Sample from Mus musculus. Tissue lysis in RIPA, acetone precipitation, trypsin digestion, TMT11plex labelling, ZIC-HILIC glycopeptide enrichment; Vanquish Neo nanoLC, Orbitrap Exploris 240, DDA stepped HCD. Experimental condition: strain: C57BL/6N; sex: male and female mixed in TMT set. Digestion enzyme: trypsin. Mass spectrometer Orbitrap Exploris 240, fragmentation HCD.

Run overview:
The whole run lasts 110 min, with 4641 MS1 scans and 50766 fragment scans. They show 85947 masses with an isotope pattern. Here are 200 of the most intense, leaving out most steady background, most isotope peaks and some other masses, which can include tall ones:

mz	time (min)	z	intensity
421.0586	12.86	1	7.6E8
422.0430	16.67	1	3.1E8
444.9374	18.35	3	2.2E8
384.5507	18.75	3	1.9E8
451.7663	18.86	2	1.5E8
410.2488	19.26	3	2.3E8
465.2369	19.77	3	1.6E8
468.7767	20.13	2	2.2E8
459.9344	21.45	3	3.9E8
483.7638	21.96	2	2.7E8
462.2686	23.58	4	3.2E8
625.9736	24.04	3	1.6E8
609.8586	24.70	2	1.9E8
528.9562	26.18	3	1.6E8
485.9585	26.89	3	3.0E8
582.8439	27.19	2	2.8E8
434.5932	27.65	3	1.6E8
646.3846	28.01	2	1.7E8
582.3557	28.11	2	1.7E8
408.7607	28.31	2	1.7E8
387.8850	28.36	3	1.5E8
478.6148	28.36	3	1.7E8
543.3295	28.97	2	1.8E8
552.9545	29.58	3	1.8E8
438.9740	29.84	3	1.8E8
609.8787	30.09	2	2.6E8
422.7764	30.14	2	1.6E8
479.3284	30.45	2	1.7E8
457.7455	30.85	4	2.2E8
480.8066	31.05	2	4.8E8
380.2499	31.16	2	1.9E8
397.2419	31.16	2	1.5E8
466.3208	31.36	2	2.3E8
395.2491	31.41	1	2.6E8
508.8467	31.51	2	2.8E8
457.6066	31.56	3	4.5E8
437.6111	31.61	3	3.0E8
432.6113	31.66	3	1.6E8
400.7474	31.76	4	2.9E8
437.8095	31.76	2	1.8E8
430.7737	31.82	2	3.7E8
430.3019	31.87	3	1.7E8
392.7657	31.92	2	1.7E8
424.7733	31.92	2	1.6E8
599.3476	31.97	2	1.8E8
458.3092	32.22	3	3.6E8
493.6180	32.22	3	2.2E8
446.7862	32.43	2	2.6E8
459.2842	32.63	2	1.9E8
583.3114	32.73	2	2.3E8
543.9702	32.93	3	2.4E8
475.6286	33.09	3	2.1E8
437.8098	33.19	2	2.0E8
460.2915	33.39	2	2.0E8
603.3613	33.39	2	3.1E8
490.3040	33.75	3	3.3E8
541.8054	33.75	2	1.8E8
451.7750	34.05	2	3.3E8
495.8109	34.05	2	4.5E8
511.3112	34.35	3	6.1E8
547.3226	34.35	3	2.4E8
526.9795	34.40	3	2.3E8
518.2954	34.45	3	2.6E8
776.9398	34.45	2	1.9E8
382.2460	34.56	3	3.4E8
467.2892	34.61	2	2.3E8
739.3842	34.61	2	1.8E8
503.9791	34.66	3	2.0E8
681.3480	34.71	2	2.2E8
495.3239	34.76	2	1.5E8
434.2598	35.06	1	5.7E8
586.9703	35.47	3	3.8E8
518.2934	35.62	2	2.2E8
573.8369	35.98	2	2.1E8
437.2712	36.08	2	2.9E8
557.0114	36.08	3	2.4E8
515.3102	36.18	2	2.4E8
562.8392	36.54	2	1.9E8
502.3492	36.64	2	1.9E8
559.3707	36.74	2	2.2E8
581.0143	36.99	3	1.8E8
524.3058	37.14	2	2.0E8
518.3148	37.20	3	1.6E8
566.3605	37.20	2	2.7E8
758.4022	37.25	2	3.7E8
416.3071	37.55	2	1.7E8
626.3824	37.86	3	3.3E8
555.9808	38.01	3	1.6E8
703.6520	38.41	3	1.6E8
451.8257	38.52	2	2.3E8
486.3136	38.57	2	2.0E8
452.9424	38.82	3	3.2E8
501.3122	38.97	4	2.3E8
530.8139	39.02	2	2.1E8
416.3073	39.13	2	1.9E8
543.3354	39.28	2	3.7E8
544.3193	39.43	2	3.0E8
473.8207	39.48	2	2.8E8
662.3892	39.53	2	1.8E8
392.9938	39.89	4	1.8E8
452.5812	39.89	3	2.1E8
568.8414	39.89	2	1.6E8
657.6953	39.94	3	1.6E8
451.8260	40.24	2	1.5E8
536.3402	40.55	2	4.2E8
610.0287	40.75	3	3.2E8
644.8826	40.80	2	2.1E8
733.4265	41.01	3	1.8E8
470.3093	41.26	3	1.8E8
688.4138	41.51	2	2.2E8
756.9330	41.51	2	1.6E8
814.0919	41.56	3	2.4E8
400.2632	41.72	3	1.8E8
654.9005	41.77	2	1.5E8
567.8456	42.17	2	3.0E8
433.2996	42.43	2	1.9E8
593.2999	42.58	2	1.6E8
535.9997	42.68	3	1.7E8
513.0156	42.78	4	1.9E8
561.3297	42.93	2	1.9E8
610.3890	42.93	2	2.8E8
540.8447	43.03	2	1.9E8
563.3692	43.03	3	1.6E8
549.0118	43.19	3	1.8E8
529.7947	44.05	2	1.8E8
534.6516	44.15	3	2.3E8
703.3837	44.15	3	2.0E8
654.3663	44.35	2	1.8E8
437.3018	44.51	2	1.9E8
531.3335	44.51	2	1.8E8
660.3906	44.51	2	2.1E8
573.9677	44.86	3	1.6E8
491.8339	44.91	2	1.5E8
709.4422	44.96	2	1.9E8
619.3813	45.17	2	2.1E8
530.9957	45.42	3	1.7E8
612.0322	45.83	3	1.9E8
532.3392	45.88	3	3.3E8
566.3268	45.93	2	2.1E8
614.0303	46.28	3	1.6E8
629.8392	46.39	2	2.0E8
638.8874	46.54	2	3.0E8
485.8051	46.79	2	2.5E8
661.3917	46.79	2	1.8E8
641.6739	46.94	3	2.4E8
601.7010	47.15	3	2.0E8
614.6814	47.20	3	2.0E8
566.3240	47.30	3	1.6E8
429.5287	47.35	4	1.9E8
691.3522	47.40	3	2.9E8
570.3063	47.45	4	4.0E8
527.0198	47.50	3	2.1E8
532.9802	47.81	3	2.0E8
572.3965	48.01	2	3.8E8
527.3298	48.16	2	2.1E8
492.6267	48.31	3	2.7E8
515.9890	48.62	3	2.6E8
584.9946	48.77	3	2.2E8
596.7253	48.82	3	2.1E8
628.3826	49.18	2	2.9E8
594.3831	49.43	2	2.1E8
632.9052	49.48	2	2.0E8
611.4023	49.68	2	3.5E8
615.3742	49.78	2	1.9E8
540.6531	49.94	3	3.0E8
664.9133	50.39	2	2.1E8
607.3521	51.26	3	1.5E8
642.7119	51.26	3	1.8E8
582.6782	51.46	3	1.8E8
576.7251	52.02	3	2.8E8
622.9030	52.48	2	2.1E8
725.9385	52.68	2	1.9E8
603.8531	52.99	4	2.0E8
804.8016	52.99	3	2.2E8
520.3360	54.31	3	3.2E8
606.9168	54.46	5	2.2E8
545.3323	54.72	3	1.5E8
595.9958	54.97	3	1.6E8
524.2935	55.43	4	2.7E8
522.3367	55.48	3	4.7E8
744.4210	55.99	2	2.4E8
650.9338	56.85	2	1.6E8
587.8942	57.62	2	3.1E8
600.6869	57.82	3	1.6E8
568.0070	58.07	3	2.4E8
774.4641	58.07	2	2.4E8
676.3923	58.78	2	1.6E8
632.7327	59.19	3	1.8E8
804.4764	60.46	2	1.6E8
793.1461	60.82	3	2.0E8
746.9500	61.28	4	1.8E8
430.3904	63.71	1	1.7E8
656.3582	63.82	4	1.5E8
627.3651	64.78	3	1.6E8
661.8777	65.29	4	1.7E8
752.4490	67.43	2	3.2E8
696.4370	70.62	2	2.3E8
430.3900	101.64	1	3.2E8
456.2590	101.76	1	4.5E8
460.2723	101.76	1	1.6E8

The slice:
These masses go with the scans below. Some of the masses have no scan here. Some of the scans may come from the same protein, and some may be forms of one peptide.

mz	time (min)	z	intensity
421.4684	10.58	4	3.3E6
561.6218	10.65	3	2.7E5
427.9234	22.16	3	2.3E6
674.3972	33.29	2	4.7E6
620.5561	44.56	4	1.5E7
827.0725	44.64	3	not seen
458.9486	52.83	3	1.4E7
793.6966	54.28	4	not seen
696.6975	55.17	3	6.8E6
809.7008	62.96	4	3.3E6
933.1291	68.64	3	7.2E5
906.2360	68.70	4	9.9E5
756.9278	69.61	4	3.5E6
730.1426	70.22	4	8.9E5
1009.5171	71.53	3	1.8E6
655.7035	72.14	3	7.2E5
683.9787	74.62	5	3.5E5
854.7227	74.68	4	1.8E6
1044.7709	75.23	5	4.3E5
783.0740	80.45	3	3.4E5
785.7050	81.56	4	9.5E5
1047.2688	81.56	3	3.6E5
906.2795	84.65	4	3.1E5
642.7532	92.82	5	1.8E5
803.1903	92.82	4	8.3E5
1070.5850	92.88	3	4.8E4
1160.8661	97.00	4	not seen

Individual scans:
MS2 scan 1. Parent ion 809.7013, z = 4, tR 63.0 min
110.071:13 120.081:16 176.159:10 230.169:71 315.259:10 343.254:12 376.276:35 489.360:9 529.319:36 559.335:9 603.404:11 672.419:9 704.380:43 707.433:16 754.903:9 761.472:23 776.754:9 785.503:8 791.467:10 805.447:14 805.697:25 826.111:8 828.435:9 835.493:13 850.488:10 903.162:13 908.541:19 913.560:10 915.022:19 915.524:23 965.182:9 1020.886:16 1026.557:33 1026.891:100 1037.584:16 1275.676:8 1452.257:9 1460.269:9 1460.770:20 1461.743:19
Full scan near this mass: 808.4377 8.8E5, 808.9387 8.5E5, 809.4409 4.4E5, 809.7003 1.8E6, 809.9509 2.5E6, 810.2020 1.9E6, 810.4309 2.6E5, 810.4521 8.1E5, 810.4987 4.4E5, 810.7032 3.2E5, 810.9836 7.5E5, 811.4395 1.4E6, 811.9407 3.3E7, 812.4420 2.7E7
Call: [TMT6plex]-IADEK[TMT6plex]YNDTFWK[TMT6plex]EFGTNIK[TMT6plex]
How sure: high, 99%
Source protein: Endoplasmin (Hsp90b1, P08113)
Ion assignments: 230.169 = intact tag, 704.380 = b8²⁺, 529.319 = b3, 376.276 = y1, 805.697 = p-NH3⁴⁺ M+1, 761.472 = y5, 915.524 = y11²⁺ M+1, 915.022 = y11²⁺, 908.541 = y6, 1037.584 = y7, 120.081 = immonium F, 805.447 = p-NH3⁴⁺, 903.162 = y16³⁺, 343.254 = b1, 603.404 = y3, 315.259 = a1, 965.182 = y18³⁺, 489.360 = y2, 776.754 = b13³⁺, 828.435 = b10²⁺, 754.903 = b9²⁺

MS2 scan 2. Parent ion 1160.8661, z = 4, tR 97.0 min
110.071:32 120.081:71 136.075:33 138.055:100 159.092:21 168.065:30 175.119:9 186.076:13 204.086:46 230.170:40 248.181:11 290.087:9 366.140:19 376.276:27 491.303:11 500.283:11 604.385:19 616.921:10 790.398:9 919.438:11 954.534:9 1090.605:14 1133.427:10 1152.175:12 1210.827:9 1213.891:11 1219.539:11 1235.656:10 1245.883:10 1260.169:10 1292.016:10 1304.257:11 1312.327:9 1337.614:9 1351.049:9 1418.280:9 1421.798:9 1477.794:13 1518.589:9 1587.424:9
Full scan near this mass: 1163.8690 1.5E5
Call: [TMT6plex]-MTEAQEDGQSTSELIGQFGVGFYSAFLVADK[TMT6plex]VIVTSK[TMT6plex]
How sure: low, 60%
Competing matches: other (low, 40%)
Source protein: Endoplasmin (Hsp90b1, P08113), if the peptide is right
Ion assignments: 120.081 = immonium F, 230.170 = intact tag, 136.075 = immonium Y, 376.276 = y1, 1152.175 = y17²⁺, 1219.539 = b9, 919.438 = b6, 616.921 = y7²⁺, 790.398 = b5

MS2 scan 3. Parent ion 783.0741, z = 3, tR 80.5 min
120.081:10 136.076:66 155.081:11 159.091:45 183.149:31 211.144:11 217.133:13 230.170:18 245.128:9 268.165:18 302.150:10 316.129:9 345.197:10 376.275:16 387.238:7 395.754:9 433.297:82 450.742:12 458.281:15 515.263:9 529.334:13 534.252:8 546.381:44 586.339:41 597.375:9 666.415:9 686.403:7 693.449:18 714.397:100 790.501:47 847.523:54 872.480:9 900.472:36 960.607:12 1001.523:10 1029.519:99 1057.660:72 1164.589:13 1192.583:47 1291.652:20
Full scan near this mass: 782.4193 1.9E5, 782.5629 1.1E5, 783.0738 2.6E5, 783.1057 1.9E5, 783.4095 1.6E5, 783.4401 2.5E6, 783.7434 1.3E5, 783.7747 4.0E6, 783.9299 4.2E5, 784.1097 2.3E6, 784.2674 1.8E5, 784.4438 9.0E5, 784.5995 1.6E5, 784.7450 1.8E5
Call: [TMT6plex]-WVPFAAVAAANC[Carbamidomethyl]VNIPMMR
How sure: low, 60%
Competing matches: other (low, 40%)
Source protein: Sideroflexin-2 (Sfxn2, Q925N2), if the peptide is right
Ion assignments: 159.091 = immonium W, 230.170 = intact tag, 120.081 = immonium F, 534.252 = y4
Probably co-isolated: [TMT6plex]-DIQQWEYVPLGPFLGK[TMT6plex] [z=3] - 376.275 = y1, 433.297 = y2, 458.281 = b2, 546.381 = y3, 586.339 = b3, 693.449 = y4, 714.397 = b4, 790.501 = y5, 847.523 = y6, 900.472 = b5, 960.607 = y7, 1029.519 = b6, 1057.660 = y8, 1192.583 = b7, 1291.652 = b8

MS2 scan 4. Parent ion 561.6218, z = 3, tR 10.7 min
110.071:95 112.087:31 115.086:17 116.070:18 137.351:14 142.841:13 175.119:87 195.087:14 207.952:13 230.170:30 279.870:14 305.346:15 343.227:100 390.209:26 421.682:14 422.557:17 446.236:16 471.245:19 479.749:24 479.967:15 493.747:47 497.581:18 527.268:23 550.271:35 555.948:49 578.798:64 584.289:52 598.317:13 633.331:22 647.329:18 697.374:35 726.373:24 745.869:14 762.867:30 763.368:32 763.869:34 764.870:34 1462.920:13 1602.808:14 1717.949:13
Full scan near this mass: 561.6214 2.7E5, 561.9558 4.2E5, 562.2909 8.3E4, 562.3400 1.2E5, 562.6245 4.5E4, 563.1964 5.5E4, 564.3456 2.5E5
Call: [TMT6plex]-DRNQNELGHSQR
How sure: fairly high, 90%
Source protein: Sideroflexin-2 (Sfxn2, Q925N2)
Ion assignments: 110.071 = immonium H, 175.119 = y1, 578.798 = b8²⁺, 584.289 = y5, 555.948 = p-NH3³⁺, 493.747 = b6²⁺, 697.374 = y6, 112.087 = immonium R-NH3, 230.170 = intact tag, 390.209 = y3, 726.373 = b4-NH3, 527.268 = y4, 647.329 = b9²⁺, 195.087 = internal GH, 745.869 = b11-H2O²⁺, 598.317 = b3-NH3

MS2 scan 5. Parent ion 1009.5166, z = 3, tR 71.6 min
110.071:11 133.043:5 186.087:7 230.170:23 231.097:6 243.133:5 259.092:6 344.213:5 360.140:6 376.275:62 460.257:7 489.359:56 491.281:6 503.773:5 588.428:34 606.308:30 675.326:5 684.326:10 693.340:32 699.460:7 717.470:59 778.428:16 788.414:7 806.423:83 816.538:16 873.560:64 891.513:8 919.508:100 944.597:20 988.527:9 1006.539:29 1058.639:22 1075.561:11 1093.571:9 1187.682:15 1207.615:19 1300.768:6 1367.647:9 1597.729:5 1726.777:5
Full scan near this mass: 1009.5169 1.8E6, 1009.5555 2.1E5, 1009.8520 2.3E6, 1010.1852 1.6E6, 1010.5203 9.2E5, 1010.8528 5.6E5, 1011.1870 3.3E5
Call: [TMT6plex]-NFDSLISSNC[Carbamidomethyl]TEELENAGVEVLK[TMT6plex]
How sure: high, 99%
Source protein: Glutathione reductase, mitochondrial (Gsr, P47791)
Ion assignments: 919.508 = b6, 806.423 = b5, 873.560 = y6, 376.275 = y1, 717.470 = y4, 489.359 = y2, 588.428 = y3, 693.340 = b4, 606.308 = b3, 1006.539 = b7, 230.170 = intact tag, 1058.639 = y8, 944.597 = y7, 1207.615 = b9, 778.428 = a5, 816.538 = y5, 1187.682 = y9, 1075.561 = b8-H2O, 1093.571 = b8, 1367.647 = b10, 988.527 = b7-H2O, 891.513 = a6, 788.414 = b5-H2O, 186.087 = internal NA, 699.460 = y4-H2O, 491.281 = b2, 1300.768 = y10, 231.097 = internal TE, 360.140 = internal TEE, 259.092 = internal EE, 344.213 = b1, 1597.729 = b12, 243.133 = internal EL, 133.043 = immonium C(cam), 1726.777 = b13, 675.326 = b4-H2O

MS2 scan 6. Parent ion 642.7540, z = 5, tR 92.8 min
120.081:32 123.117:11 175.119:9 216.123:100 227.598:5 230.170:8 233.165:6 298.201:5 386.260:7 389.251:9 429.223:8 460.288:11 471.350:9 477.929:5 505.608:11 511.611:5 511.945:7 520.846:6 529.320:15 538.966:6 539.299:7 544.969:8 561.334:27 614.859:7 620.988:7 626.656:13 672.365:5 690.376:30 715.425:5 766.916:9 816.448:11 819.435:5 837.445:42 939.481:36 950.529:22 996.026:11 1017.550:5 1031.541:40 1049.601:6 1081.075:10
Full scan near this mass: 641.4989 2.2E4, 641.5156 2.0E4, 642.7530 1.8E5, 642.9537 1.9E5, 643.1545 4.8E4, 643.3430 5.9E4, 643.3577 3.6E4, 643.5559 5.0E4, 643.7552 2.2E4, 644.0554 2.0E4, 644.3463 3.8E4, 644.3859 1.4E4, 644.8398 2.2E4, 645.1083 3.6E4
Call: IK[TMT6plex]EDEDDK[TMT6plex]TVMDLAVVLFETATLR
How sure: high, 99%
Source protein: Endoplasmin (Hsp90b1, P08113)
Ion assignments: 837.445 = y7, 1031.541 = b14²⁺, 939.481 = b12²⁺, 120.081 = immonium F, 690.376 = y6, 561.334 = y5, 950.529 = y8, 626.656 = b12³⁺, 816.448 = b10²⁺, 996.026 = b13²⁺, 460.288 = y4, 1081.075 = b15²⁺, 175.119 = y1, 766.916 = b9²⁺, 389.251 = y3, 471.350 = b2, 230.170 = intact tag, 511.945 = b9³⁺ M+1, 1049.601 = y9, 819.435 = y7-H2O, 672.365 = y6-H2O, 477.929 = b8³⁺, 715.425 = b4, 511.611 = b9³⁺

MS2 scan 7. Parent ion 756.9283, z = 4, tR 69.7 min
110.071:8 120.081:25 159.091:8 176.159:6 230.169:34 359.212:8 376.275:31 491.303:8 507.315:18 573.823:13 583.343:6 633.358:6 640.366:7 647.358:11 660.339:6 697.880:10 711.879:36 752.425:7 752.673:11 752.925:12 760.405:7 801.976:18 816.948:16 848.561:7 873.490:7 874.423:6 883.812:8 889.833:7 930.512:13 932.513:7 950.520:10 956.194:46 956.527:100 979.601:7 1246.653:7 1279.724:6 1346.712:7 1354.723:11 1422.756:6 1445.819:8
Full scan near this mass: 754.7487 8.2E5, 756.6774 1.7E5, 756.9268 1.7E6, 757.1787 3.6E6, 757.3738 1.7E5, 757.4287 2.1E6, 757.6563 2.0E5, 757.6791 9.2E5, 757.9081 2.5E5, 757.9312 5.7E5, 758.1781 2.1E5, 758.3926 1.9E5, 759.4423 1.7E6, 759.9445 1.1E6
Call: [TMT6plex]-EATEK[TMT6plex]EFEPLLNWMK[TMT6plex]DK[TMT6plex]
How sure: high, 99%
Source protein: Endoplasmin (Hsp90b1, P08113)
Ion assignments: 711.879 = b8²⁺, 230.169 = intact tag, 376.275 = y1, 120.081 = immonium F, 801.976 = y9²⁺, 816.948 = b10²⁺, 930.512 = b12²⁺, 573.823 = b6²⁺, 752.925 = p-NH3⁴⁺ M+1, 752.673 = p-NH3⁴⁺, 647.358 = b7²⁺, 359.212 = b1, 159.091 = immonium W, 491.303 = y2, 883.812 = b16³⁺, 752.425 = p-H2O⁴⁺, 979.601 = y4, 873.490 = b11²⁺, 760.405 = b9²⁺, 848.561 = y3, 640.366 = y6²⁺, 583.343 = y5²⁺, 660.339 = b4, 1422.756 = b8, 1279.724 = y6

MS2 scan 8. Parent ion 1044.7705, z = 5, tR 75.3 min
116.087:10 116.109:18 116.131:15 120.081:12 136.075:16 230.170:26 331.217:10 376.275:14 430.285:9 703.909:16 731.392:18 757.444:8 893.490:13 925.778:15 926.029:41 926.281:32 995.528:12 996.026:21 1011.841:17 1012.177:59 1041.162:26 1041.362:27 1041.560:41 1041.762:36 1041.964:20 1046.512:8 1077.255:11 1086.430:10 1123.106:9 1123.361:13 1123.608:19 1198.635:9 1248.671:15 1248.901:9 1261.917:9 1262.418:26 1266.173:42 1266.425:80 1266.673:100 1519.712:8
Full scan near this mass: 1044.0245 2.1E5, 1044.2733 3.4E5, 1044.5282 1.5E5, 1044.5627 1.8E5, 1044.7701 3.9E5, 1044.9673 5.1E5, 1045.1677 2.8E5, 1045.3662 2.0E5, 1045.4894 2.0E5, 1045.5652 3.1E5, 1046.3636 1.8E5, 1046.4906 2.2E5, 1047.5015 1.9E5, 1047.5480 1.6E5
Call: [TMT6plex]-TVWDWELMNDIK[TMT6plex]PIWQRPSK[TMT6plex]EVEEDEYK[TMT6plex]AFYK[TMT6plex] via the M+1 peak
How sure: fairly high, 90%
Source protein: Endoplasmin (Hsp90b1, P08113)
Ion assignments: 1266.673 = y15-NH3²⁺, 1041.560 = p-NH3⁵⁺ M+2, 1041.762 = p-NH3⁵⁺ M+3, 1041.362 = p-NH3⁵⁺ M+1, 230.170 = intact tag, 1041.162 = p-NH3⁵⁺, 996.026 = b12²⁺ M+1, 731.392 = b4, 136.075 = immonium Y, 703.909 = y7²⁺, 1248.671 = b16-H2O²⁺, 376.275 = y1, 995.528 = b12²⁺, 120.081 = immonium F, 1077.255 = y20³⁺, 331.217 = b1, 430.285 = b2, 1046.512 = b6, 1519.712 = b10, 757.444 = y4

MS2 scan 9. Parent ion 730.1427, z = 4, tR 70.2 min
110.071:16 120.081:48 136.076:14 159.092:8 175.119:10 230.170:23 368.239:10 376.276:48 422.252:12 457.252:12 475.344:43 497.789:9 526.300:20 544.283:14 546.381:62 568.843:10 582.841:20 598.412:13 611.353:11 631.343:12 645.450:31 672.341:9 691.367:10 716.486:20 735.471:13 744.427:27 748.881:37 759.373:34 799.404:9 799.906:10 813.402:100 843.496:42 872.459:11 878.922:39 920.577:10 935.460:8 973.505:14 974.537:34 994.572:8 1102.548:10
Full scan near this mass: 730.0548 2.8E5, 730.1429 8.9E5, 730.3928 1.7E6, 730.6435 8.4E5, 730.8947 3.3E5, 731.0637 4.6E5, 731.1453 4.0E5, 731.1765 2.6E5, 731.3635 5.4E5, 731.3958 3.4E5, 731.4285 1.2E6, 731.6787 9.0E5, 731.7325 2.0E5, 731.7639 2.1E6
Call: [TMT6plex]-VVGIHMQGIGC[Carbamidomethyl]DEMLQGFAVAVK[TMT6plex]
How sure: high, 99%
Source protein: Glutathione reductase, mitochondrial (Gsr, P47791)
Ion assignments: 813.402 = b13²⁺, 546.381 = y3, 376.276 = y1, 120.081 = immonium F, 475.344 = y2, 878.922 = b14²⁺, 748.881 = b12²⁺, 645.450 = y4, 230.170 = intact tag, 716.486 = y5, 582.841 = b9²⁺, 526.300 = b8²⁺, 110.071 = immonium H, 735.471 = b5, 598.412 = b4, 611.353 = b10²⁺, 368.239 = b5²⁺, 920.577 = y7, 691.367 = b11²⁺, 497.789 = b7²⁺, 935.460 = b15²⁺, 994.572 = b7

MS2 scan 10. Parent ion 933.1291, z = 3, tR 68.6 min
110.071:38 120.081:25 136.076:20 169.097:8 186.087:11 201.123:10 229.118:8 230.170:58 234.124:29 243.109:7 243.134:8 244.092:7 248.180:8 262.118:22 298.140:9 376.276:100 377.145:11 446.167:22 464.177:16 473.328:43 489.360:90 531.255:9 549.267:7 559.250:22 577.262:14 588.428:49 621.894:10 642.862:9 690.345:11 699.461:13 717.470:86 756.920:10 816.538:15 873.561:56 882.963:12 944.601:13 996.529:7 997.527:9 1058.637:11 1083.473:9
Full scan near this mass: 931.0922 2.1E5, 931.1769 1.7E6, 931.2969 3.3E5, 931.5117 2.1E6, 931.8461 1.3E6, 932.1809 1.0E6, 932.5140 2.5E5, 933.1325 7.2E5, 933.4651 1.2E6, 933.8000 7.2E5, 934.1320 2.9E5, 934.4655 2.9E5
Compared with scan 5, this peptide measures about 229.16 Da lighter. The peaks in common include scan 5's y1, y2, y3, y4, y5, y6, y7 and y8. Moved by the same mass: scan 5's b2 to 262.118, b3 to 377.145, b4 to 464.177, b5 to 577.262, b6 to 690.345.
Call: NFDSLISSNC[Carbamidomethyl]TEELENAGVEVLK[TMT6plex]
How sure: high, 99%
Source protein: Glutathione reductase, mitochondrial (Gsr, P47791)
Ion assignments: 376.276 = y1, 489.360 = y2, 717.470 = y4, 230.170 = intact tag, 873.561 = y6, 588.428 = y3, 234.124 = a2, 120.081 = immonium F, 262.118 = b2, 446.167 = b4-H2O, 559.250 = b5-H2O, 464.177 = b4, 816.538 = y5, 577.262 = b5, 944.601 = y7, 699.461 = y4-H2O, 377.145 = b3, 690.345 = b6, 1058.637 = y8, 186.087 = internal NA, 201.123 = internal SL, 229.118 = internal VE, 243.134 = internal EL, 243.109 = internal NAG, 244.092 = internal EN, 549.267 = a5

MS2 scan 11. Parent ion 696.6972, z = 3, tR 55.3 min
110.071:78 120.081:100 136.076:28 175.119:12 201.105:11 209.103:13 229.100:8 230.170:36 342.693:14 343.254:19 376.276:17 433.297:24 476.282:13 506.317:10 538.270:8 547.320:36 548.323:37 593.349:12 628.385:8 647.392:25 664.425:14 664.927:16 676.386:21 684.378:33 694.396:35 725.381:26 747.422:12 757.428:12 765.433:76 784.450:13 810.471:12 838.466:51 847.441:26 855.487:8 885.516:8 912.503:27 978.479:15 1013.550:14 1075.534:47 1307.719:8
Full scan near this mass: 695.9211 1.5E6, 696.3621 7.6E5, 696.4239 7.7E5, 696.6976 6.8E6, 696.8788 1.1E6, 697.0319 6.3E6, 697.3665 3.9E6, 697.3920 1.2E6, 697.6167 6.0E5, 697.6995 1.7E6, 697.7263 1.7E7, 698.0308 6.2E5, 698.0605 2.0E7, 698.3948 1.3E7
Call: [TMT6plex]-IYSTAFTPMYHAVTTR
How sure: high, 99%
Source protein: Glutathione reductase, mitochondrial (Gsr, P47791)
Ion assignments: 120.081 = immonium F, 110.071 = immonium H, 765.433 = b5, 1075.534 = y9, 547.320 = y5, 230.170 = intact tag, 694.396 = b4, 684.378 = y6, 136.076 = immonium Y, 912.503 = b6, 847.441 = y7, 676.386 = b4-H2O, 343.254 = b1, 978.479 = y8, 342.693 = y6²⁺, 1013.550 = b7, 209.103 = internal HA, 476.282 = y4, 747.422 = b5-H2O, 593.349 = b3, 175.119 = y1, 201.105 = internal PM-CO, 506.317 = b2, 538.270 = y9²⁺, 229.100 = internal PM

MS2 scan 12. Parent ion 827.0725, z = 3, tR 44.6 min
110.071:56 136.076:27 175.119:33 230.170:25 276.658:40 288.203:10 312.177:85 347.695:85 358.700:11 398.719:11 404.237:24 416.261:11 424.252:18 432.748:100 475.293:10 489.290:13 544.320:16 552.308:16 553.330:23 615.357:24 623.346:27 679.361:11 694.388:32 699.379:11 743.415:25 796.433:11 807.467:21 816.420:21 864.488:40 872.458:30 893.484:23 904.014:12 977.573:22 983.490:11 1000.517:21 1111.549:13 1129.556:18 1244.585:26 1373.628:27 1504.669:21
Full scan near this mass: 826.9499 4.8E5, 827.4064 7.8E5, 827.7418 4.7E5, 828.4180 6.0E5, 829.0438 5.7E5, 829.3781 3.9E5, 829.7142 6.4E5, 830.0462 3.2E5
Call: [TMT6plex]-FQSSHHSTDITSLDQYVER
How sure: low, 60%
Competing matches: other (low, 40%)
Source protein: Endoplasmin (Hsp90b1, P08113), if the peptide is right
Ion assignments: 110.071 = immonium H, 175.119 = y1, 136.076 = immonium Y, 230.170 = intact tag, 816.420 = b5, 679.361 = b4
Probably co-isolated: [TMT6plex]-GHQAALGLMEDEQEQAQQLR [z=3] - 288.203 = y2, 416.261 = y3, 424.252 = b2, 544.320 = y4, 552.308 = b3, 615.357 = y5, 623.346 = b4, 694.388 = b5, 743.415 = y6, 807.467 = b6, 864.488 = b7, 872.458 = y7, 977.573 = b8, 1000.517 = y8, 1129.556 = y9, 1244.585 = y10, 1373.628 = y11, 1504.669 = y12

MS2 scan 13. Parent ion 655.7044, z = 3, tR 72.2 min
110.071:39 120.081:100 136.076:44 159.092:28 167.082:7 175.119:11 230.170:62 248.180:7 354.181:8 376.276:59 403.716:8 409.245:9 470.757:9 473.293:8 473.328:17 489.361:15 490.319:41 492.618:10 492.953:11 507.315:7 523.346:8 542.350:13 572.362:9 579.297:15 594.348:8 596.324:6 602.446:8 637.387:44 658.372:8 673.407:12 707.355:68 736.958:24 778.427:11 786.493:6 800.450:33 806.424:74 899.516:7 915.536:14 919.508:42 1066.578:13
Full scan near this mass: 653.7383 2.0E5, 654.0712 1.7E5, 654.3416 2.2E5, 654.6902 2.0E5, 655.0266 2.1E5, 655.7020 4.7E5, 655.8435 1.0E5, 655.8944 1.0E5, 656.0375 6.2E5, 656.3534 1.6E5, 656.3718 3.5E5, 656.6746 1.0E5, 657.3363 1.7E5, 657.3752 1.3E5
Call: [TMT6plex]-YGEQVLFVYFNK[TMT6plex]
How sure: fairly high, 90%
Source protein: Sideroflexin-2 (Sfxn2, Q925N2)
Ion assignments: 120.081 = immonium F, 806.424 = b5, 707.355 = b4, 230.170 = intact tag, 376.276 = y1, 136.076 = immonium Y, 637.387 = y3, 919.508 = b6, 490.319 = y2, 800.450 = y4, 579.297 = b3, 1066.578 = b7, 778.427 = y11-NH3²⁺, 473.293 = y2-NH3, 899.516 = y5

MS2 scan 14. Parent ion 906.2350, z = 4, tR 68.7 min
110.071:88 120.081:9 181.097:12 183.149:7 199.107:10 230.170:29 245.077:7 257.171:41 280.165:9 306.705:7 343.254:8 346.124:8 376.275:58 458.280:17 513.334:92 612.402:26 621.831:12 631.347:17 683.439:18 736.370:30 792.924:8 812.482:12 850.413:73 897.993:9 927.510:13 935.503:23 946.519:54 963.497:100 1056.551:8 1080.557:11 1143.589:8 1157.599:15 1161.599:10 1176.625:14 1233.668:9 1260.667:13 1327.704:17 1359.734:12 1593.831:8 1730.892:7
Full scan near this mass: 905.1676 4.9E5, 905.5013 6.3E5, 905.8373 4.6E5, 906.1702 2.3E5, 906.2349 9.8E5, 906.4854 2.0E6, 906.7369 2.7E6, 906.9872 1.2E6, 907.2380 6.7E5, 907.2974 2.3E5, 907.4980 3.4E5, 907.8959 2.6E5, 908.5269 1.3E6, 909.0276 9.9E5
Call: [TMT6plex]-LDYDNIPTVVFSHPPIGTVGLTEDEAVHK[TMT6plex]
How sure: high, 99%
Source protein: Glutathione reductase, mitochondrial (Gsr, P47791)
Ion assignments: 963.497 = b6, 513.334 = y2, 110.071 = immonium H, 850.413 = b5, 376.275 = y1, 946.519 = y16²⁺, 257.171 = y2²⁺, 736.370 = b4, 230.170 = intact tag, 612.402 = y3, 935.503 = a6, 683.439 = y4, 1327.704 = y10, 458.280 = b2, 631.347 = y16³⁺, 1157.599 = y8, 1176.625 = b20²⁺, 927.510 = y6, 1260.667 = b9, 812.482 = y5, 181.097 = internal PT-H2O, 1359.734 = b10, 1161.599 = b8, 199.107 = internal PT, 897.993 = y15²⁺, 120.081 = immonium F, 343.254 = b1, 1593.831 = b12, 792.924 = y13²⁺, 1143.589 = b8-H2O, 346.124 = internal TED, 1056.551 = y7, 306.705 = y3²⁺, 1730.892 = b13, 245.077 = internal ED

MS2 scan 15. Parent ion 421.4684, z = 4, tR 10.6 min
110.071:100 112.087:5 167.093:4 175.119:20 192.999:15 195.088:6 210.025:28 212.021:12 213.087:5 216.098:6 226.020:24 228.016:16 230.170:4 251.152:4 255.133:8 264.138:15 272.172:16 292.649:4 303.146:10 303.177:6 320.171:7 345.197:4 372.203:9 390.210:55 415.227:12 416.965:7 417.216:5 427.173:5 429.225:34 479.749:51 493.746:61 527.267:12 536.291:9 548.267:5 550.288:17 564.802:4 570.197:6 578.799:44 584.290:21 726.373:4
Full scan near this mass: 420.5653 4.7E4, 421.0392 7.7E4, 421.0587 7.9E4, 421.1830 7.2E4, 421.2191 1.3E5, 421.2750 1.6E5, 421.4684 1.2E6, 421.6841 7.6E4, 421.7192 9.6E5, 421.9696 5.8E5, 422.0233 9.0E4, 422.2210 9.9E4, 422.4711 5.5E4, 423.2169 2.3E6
The same neutral mass as scan 4, at another charge and at about the same time. Recurring here: scan 4's b6²⁺, b8²⁺, y1, y3, y4 and y5.
Call: [TMT6plex]-DRNQNELGHSQR
How sure: high, 99%
Source protein: Sideroflexin-2 (Sfxn2, Q925N2)
Ion assignments: 110.071 = immonium H, 493.746 = b6²⁺, 390.210 = y3, 578.799 = b8²⁺, 429.225 = b5²⁺, 584.290 = y5, 175.119 = y1, 550.288 = b7²⁺, 264.138 = y4²⁺, 527.267 = y4, 372.203 = b4²⁺, 255.133 = y4-H2O²⁺, 416.965 = p-H2O⁴⁺, 216.098 = internal SQ, 195.088 = internal GH, 303.177 = y2, 112.087 = immonium R-NH3, 417.216 = p-NH3⁴⁺, 230.170 = intact tag, 251.152 = b2²⁺, 292.649 = y5²⁺, 167.093 = internal GH-CO, 726.373 = b4-NH3, 345.197 = b1

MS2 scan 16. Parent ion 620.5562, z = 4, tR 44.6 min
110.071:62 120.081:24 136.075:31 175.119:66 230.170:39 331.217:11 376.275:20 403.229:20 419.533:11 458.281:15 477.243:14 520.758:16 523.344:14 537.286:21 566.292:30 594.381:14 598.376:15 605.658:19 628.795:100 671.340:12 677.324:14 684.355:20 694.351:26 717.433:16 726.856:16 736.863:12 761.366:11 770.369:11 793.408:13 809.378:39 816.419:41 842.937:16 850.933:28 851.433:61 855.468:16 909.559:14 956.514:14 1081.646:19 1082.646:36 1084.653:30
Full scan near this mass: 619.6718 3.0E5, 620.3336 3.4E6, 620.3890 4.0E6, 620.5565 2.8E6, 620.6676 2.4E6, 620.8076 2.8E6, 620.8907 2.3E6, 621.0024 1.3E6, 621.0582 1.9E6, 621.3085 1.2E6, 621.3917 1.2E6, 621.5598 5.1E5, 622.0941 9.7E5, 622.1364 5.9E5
Call: [TMT6plex]-FQSSHHSTDITSLDQYVER
How sure: high, 99%
Source protein: Endoplasmin (Hsp90b1, P08113)
Ion assignments: 628.795 = b9²⁺, 175.119 = y1, 110.071 = immonium H, 816.419 = b5, 809.378 = y6, 230.170 = intact tag, 136.075 = immonium Y, 566.292 = y4, 694.351 = y5, 120.081 = immonium F, 403.229 = y3, 726.856 = b11-H2O²⁺, 520.758 = b7²⁺, 677.324 = y5-NH3, 477.243 = b6²⁺, 419.533 = b9³⁺, 770.369 = b12-H2O²⁺

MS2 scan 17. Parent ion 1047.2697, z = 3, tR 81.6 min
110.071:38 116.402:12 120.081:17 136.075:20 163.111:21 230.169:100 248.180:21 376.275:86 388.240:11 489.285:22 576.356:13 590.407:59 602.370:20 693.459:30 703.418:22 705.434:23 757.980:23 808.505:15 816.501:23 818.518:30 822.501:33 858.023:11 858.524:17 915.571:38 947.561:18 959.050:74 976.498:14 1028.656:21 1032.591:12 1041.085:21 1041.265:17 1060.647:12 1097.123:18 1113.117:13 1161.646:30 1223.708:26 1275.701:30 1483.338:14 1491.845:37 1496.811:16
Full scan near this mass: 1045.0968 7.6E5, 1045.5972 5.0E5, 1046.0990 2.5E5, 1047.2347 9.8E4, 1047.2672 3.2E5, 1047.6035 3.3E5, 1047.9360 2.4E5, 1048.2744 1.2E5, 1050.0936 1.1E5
Call: [TMT6plex]-GTTITLVLK[TMT6plex]EEASDYLELDTIK[TMT6plex]
How sure: high, 99%
Source protein: Endoplasmin (Hsp90b1, P08113)
Ion assignments: 230.169 = intact tag, 376.275 = y1, 959.050 = b14²⁺, 590.407 = y3, 915.571 = b7, 822.501 = b11²⁺, 1275.701 = b19²⁺, 693.459 = b9²⁺, 1161.646 = b17²⁺, 818.518 = y5, 1223.708 = y8, 757.980 = b10²⁺, 705.434 = y4, 816.501 = b6, 703.418 = b5, 489.285 = b3, 1028.656 = b8, 136.075 = immonium Y, 602.370 = b4, 947.561 = y6, 1097.123 = b16²⁺, 858.524 = b12²⁺ M+1, 1041.265 = p-H2O³⁺, 1496.811 = y11, 1113.117 = y15²⁺, 1060.647 = y7, 858.023 = b12²⁺, 388.240 = b2

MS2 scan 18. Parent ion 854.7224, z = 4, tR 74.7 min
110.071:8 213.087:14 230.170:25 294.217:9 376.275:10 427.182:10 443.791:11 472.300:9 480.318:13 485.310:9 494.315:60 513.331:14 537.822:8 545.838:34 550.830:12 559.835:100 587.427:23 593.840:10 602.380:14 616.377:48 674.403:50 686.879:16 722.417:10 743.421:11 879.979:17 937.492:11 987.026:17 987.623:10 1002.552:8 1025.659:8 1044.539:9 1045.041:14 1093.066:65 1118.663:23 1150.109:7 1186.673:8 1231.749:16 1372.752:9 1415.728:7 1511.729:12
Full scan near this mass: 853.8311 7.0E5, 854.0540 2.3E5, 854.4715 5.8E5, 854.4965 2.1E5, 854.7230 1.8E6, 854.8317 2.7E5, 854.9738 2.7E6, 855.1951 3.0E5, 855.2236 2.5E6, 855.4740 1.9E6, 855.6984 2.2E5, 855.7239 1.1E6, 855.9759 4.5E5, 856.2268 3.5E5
Call: [TMT6plex]-K[TMT6plex]PTTTMIPDVDC[Carbamidomethyl]LLWAIGRDPNSK[TMT6plex]
How sure: high, 99%
Source protein: Glutathione reductase, mitochondrial (Gsr, P47791)
Ion assignments: 559.835 = b6²⁺, 1093.066 = y17²⁺, 494.315 = b5²⁺, 674.403 = y4, 616.377 = b7²⁺, 230.170 = intact tag, 1118.663 = b6, 587.427 = b1, 879.979 = y13²⁺, 987.026 = y15²⁺, 686.879 = y10²⁺, 1231.749 = b7, 213.087 = internal PD, 1045.041 = y16²⁺ M+1, 550.830 = b6-H2O²⁺, 743.421 = y11²⁺, 443.791 = b4²⁺, 937.492 = y14²⁺, 722.417 = b9²⁺, 427.182 = internal PDVD, 593.840 = y9²⁺, 987.623 = b5, 376.275 = y1, 1044.539 = y16²⁺, 485.310 = b5-H2O²⁺, 294.217 = b1²⁺, 1372.752 = y10, 1002.552 = y7, 1186.673 = y9

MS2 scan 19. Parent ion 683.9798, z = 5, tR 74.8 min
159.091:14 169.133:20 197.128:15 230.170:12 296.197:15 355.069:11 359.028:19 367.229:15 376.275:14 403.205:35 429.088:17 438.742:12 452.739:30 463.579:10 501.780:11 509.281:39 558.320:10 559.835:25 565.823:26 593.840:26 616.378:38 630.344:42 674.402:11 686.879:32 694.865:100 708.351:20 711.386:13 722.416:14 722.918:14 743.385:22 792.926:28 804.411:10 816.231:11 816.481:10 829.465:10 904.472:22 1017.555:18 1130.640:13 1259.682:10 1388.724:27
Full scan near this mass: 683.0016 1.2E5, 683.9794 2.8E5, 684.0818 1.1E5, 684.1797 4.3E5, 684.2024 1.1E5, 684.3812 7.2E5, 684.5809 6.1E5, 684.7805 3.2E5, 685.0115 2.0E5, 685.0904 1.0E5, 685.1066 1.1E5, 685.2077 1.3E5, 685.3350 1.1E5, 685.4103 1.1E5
Same neutral mass as scan 18, in a different charge state and at about the same time. Recurring here: that scan's b6²⁺, b7²⁺, b9²⁺, y1, y4, y9²⁺ and y10²⁺.
Call: [TMT6plex]-K[TMT6plex]PTTTMIPDVDC[Carbamidomethyl]LLWAIGRDPNSK[TMT6plex]
How sure: fairly high, 90%
Source protein: Glutathione reductase, mitochondrial (Gsr, P47791)
Ion assignments: 616.378 = b7²⁺, 686.879 = y10²⁺, 593.840 = y9²⁺, 559.835 = b6²⁺, 722.918 = b9²⁺ M+1, 722.416 = b9²⁺, 159.091 = immonium W, 376.275 = y1, 230.170 = intact tag, 674.402 = y4, 501.780 = y7²⁺, 829.465 = b11²⁺, 558.320 = y8²⁺

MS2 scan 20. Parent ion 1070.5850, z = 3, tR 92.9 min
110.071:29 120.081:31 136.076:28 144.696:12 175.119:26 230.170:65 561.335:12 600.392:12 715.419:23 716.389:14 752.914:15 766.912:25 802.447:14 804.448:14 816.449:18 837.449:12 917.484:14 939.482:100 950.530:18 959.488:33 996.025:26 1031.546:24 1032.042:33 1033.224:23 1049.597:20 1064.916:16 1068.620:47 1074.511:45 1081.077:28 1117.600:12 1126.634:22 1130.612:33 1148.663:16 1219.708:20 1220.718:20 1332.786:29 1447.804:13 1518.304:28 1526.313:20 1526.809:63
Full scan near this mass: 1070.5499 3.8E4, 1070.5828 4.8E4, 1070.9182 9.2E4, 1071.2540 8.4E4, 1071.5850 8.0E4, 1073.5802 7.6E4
Same neutral mass as scan 6, in a different charge state and at about the same time. Recurring here: scan 6's b13²⁺, b14²⁺, b15²⁺, y1, y5, y7, y8 and y9.
Call: IK[TMT6plex]EDEDDK[TMT6plex]TVMDLAVVLFETATLR
How sure: high, 98%
Source protein: Endoplasmin (Hsp90b1, P08113)
Ion assignments: 939.482 = b12²⁺, 230.170 = intact tag, 1068.620 = y17²⁺, 1074.511 = b7, 1032.042 = b14²⁺ M+1, 959.488 = b6, 1130.612 = b16²⁺, 120.081 = immonium F, 1332.786 = y12, 1081.077 = b15²⁺, 1518.304 = b23²⁺, 996.025 = b13²⁺, 175.119 = y1, 766.912 = b9²⁺, 1031.546 = b14²⁺, 715.419 = b4, 1220.718 = y11 M+1, 1219.708 = y11, 1049.597 = y9, 950.530 = y8, 816.449 = b10²⁺, 1064.916 = p-NH3³⁺, 1148.663 = y10, 716.389 = b8²⁺, 1447.804 = y13, 837.449 = y7, 561.335 = y5, 600.392 = b3

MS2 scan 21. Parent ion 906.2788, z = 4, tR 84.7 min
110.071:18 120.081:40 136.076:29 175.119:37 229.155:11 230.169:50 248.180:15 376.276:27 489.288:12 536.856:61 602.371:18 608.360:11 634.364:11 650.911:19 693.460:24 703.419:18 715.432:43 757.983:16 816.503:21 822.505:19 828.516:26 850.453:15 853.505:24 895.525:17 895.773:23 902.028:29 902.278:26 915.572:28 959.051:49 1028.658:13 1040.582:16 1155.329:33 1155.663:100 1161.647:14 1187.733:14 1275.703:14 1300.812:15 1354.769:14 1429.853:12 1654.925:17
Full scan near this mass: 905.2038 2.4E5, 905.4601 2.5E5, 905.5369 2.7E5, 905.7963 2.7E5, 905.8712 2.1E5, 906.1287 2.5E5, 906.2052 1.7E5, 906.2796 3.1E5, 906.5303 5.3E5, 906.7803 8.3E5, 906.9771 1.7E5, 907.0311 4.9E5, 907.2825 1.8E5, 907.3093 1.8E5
Relative to scan 17, the neutral mass is about 482.30 Da heavier. Shared peaks include scan 17's b7, b8, b9²⁺, b10²⁺, b11²⁺, b14²⁺, b17²⁺ and b19²⁺. Moved by the same mass: scan 17's y4 to 1187.733 (y8 here), y5 to 1300.812 (y9 here), y6 to 1429.853 (y10 here).
Call: [TMT6plex]-GTTITLVLK[TMT6plex]EEASDYLELDTIK[TMT6plex]NLVR
How sure: high, 99%
Source protein: Endoplasmin (Hsp90b1, P08113)
Ion assignments: 536.856 = y7²⁺, 230.169 = intact tag, 959.051 = b14²⁺, 715.432 = y10²⁺, 175.119 = y1, 902.028 = p-NH3⁴⁺, 136.076 = immonium Y, 915.572 = b7, 902.278 = p-NH3⁴⁺ M+1, 853.505 = y12²⁺, 693.460 = b9²⁺, 816.503 = b6, 822.505 = b11²⁺, 650.911 = y9²⁺, 602.371 = b4, 703.419 = b5, 757.983 = b10²⁺, 1040.582 = b15²⁺, 1300.812 = y9, 1161.647 = b17²⁺, 1275.703 = b19²⁺, 1187.733 = y8, 1028.658 = b8, 489.288 = b3, 1429.853 = y10

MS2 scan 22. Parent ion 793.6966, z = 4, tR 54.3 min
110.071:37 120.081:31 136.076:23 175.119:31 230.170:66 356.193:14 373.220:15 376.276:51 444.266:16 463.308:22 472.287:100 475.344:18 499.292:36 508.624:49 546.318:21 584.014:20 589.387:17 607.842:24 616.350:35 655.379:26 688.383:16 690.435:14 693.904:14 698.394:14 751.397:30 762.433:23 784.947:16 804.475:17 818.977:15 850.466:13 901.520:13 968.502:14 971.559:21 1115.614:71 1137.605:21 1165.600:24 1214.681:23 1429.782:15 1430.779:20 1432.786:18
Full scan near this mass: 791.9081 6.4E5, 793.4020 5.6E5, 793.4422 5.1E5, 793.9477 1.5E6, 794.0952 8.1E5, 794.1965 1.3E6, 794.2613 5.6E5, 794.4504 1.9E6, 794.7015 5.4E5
Call: [TMT6plex]-VGIQTDEK[TMT6plex]GHILVDEFQNTNVK[TMT6plex]
How sure: high, 99%
Source protein: Glutathione reductase, mitochondrial (Gsr, P47791)
Ion assignments: 230.170 = intact tag, 376.276 = y1, 508.624 = b10³⁺, 110.071 = immonium H, 120.081 = immonium F, 655.379 = b14³⁺, 762.433 = b10²⁺, 546.318 = b11³⁺, 584.014 = b12³⁺, 475.344 = y2, 589.387 = y3, 804.475 = y5, 818.977 = b11²⁺, 693.904 = b9²⁺, 690.435 = y4, 698.394 = b15³⁺

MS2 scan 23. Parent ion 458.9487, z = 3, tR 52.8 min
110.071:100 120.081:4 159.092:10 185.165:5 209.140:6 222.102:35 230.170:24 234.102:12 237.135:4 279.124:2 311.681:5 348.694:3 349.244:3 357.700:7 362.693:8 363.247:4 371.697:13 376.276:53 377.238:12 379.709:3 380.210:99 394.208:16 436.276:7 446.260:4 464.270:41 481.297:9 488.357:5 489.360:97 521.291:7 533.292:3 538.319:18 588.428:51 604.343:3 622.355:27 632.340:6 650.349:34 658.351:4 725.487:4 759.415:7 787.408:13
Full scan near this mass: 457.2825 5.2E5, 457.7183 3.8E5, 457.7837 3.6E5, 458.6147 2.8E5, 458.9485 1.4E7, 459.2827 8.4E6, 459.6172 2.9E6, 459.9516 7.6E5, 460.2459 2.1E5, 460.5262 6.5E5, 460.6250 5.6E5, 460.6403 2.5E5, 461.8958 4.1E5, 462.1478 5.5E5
Call: [TMT6plex]-FSWHVIK[TMT6plex]
How sure: high, 99%
Source protein: Glutathione reductase, mitochondrial (Gsr, P47791)
Ion assignments: 110.071 = immonium H, 489.360 = y2, 376.276 = y1, 588.428 = y3, 464.270 = b2, 650.349 = b3, 622.355 = a3, 230.170 = intact tag, 394.208 = b4²⁺, 787.408 = b4, 377.238 = b1, 159.092 = immonium W, 759.415 = a4, 436.276 = a2, 209.140 = internal HV-CO, 632.340 = b3-H2O, 725.487 = y4, 237.135 = internal HV, 446.260 = b2-H2O, 363.247 = y4²⁺, 120.081 = immonium F, 349.244 = a1

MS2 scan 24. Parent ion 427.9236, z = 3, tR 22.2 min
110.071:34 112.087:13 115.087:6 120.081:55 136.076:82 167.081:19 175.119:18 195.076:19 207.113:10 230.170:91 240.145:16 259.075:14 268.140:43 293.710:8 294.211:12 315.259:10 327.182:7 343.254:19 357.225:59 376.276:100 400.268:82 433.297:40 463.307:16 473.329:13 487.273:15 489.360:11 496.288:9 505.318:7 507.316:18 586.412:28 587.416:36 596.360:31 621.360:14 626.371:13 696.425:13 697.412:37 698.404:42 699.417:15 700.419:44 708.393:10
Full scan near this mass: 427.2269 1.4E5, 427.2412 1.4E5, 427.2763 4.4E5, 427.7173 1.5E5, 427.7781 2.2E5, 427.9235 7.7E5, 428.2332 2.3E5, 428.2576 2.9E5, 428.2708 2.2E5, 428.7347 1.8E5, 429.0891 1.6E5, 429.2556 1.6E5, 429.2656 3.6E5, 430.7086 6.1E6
Call: YGK[TMT6plex]DNVK[TMT6plex]
How sure: very low, 25%
Competing matches: other (medium, 75%)
Source protein: Glutathione reductase, mitochondrial (Gsr, P47791), if the peptide is right
Ion assignments: 376.276 = y1, 230.170 = intact tag, 136.076 = immonium Y

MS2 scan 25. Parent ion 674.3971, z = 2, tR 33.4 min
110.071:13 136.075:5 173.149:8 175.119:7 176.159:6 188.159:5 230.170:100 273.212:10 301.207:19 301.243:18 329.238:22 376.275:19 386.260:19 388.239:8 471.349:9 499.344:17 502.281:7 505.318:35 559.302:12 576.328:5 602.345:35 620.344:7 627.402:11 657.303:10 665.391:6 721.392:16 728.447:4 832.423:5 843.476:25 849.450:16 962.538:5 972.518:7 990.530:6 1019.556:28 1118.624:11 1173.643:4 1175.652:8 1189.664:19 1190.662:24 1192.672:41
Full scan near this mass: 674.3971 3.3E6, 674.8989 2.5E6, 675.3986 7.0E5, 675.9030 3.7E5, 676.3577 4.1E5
Call: [TMT6plex]-VGIQTDEK[TMT6plex]
How sure: high, 99%
Source protein: Glutathione reductase, mitochondrial (Gsr, P47791)
Ion assignments: 230.170 = intact tag, 505.318 = y2, 1019.556 = y7, 843.476 = b6, 329.238 = b1, 376.275 = y1, 386.260 = b2, 301.243 = a1, 499.344 = b3, 721.392 = y4, 849.450 = y5, 627.402 = b4, 471.349 = a3, 620.344 = y3, 972.518 = b7, 665.391 = p-H2O²⁺, 832.423 = y5-NH3, 962.538 = y6, 728.447 = b5

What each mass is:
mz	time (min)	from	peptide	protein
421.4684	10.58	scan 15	[TMT6plex]-DRNQNELGHSQR	Sfxn2
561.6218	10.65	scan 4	[TMT6plex]-DRNQNELGHSQR	Sfxn2
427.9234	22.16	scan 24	YGK[TMT6plex]DNVK[TMT6plex] (only a guess)	Gsr, if the peptide is right
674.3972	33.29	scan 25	[TMT6plex]-VGIQTDEK[TMT6plex]	Gsr
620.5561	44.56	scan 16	[TMT6plex]-FQSSHHSTDITSLDQYVER	Hsp90b1
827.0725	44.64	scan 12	[TMT6plex]-FQSSHHSTDITSLDQYVER (uncertain)	Hsp90b1, if the peptide is right
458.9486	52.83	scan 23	[TMT6plex]-FSWHVIK[TMT6plex]	Gsr
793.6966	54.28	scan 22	[TMT6plex]-VGIQTDEK[TMT6plex]GHILVDEFQNTNVK[TMT6plex]	Gsr
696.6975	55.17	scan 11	[TMT6plex]-IYSTAFTPMYHAVTTR	Gsr
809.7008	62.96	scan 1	[TMT6plex]-IADEK[TMT6plex]YNDTFWK[TMT6plex]EFGTNIK[TMT6plex]	Hsp90b1
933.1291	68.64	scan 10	NFDSLISSNC[Carbamidomethyl]TEELENAGVEVLK[TMT6plex]	Gsr
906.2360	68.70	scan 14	[TMT6plex]-LDYDNIPTVVFSHPPIGTVGLTEDEAVHK[TMT6plex]	Gsr
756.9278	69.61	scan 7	[TMT6plex]-EATEK[TMT6plex]EFEPLLNWMK[TMT6plex]DK[TMT6plex]	Hsp90b1
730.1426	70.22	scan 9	[TMT6plex]-VVGIHMQGIGC[Carbamidomethyl]DEMLQGFAVAVK[TMT6plex]	Gsr
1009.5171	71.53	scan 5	[TMT6plex]-NFDSLISSNC[Carbamidomethyl]TEELENAGVEVLK[TMT6plex]	Gsr
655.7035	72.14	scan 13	[TMT6plex]-YGEQVLFVYFNK[TMT6plex]	Sfxn2
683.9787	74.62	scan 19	[TMT6plex]-K[TMT6plex]PTTTMIPDVDC[Carbamidomethyl]LLWAIGRDPNSK[TMT6plex]	Gsr
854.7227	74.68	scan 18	[TMT6plex]-K[TMT6plex]PTTTMIPDVDC[Carbamidomethyl]LLWAIGRDPNSK[TMT6plex]	Gsr
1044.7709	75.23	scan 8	[TMT6plex]-TVWDWELMNDIK[TMT6plex]PIWQRPSK[TMT6plex]EVEEDEYK[TMT6plex]AFYK[TMT6plex] via the M+1 peak	Hsp90b1
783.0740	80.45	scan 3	[TMT6plex]-WVPFAAVAAANC[Carbamidomethyl]VNIPMMR (uncertain)	Sfxn2, if the peptide is right
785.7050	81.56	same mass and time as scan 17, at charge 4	[TMT6plex]-GTTITLVLK[TMT6plex]EEASDYLELDTIK[TMT6plex]	Hsp90b1
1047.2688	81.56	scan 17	[TMT6plex]-GTTITLVLK[TMT6plex]EEASDYLELDTIK[TMT6plex]	Hsp90b1
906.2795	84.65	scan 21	[TMT6plex]-GTTITLVLK[TMT6plex]EEASDYLELDTIK[TMT6plex]NLVR	Hsp90b1
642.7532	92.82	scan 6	IK[TMT6plex]EDEDDK[TMT6plex]TVMDLAVVLFETATLR	Hsp90b1
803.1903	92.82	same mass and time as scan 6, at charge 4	IK[TMT6plex]EDEDDK[TMT6plex]TVMDLAVVLFETATLR	Hsp90b1
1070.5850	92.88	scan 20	IK[TMT6plex]EDEDDK[TMT6plex]TVMDLAVVLFETATLR	Hsp90b1
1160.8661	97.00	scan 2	[TMT6plex]-MTEAQEDGQSTSELIGQFGVGFYSAFLVADK[TMT6plex]VIVTSK[TMT6plex] (uncertain)	Hsp90b1, if the peptide is right

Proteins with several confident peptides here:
- Scans 1, 6, 7, 8, 16, 17, 20 and 21: 7 peptides of Endoplasmin (Hsp90b1, P08113). These scans cover residues 244-269, 329-360, 475-493, 512-530, 609-625 and 701-724 of its 802 residues. Scans 2 and 12 may belong here too.
- Scans 4, 13 and 15: 2 peptides of Sideroflexin-2 (Sfxn2, Q925N2). These scans cover residues 208-219 and 309-320 of its 322 residues. Scan 3 may belong here too.
- Scans 5, 9, 10, 11, 14, 18, 19, 22, 23 and 25: 8 peptides of Glutathione reductase, mitochondrial (Gsr, P47791). These scans cover residues 116-122, 247-269, 295-318, 325-346, 384-412, 420-435 and 452-474 of its 500 residues. Scan 24 may belong here too.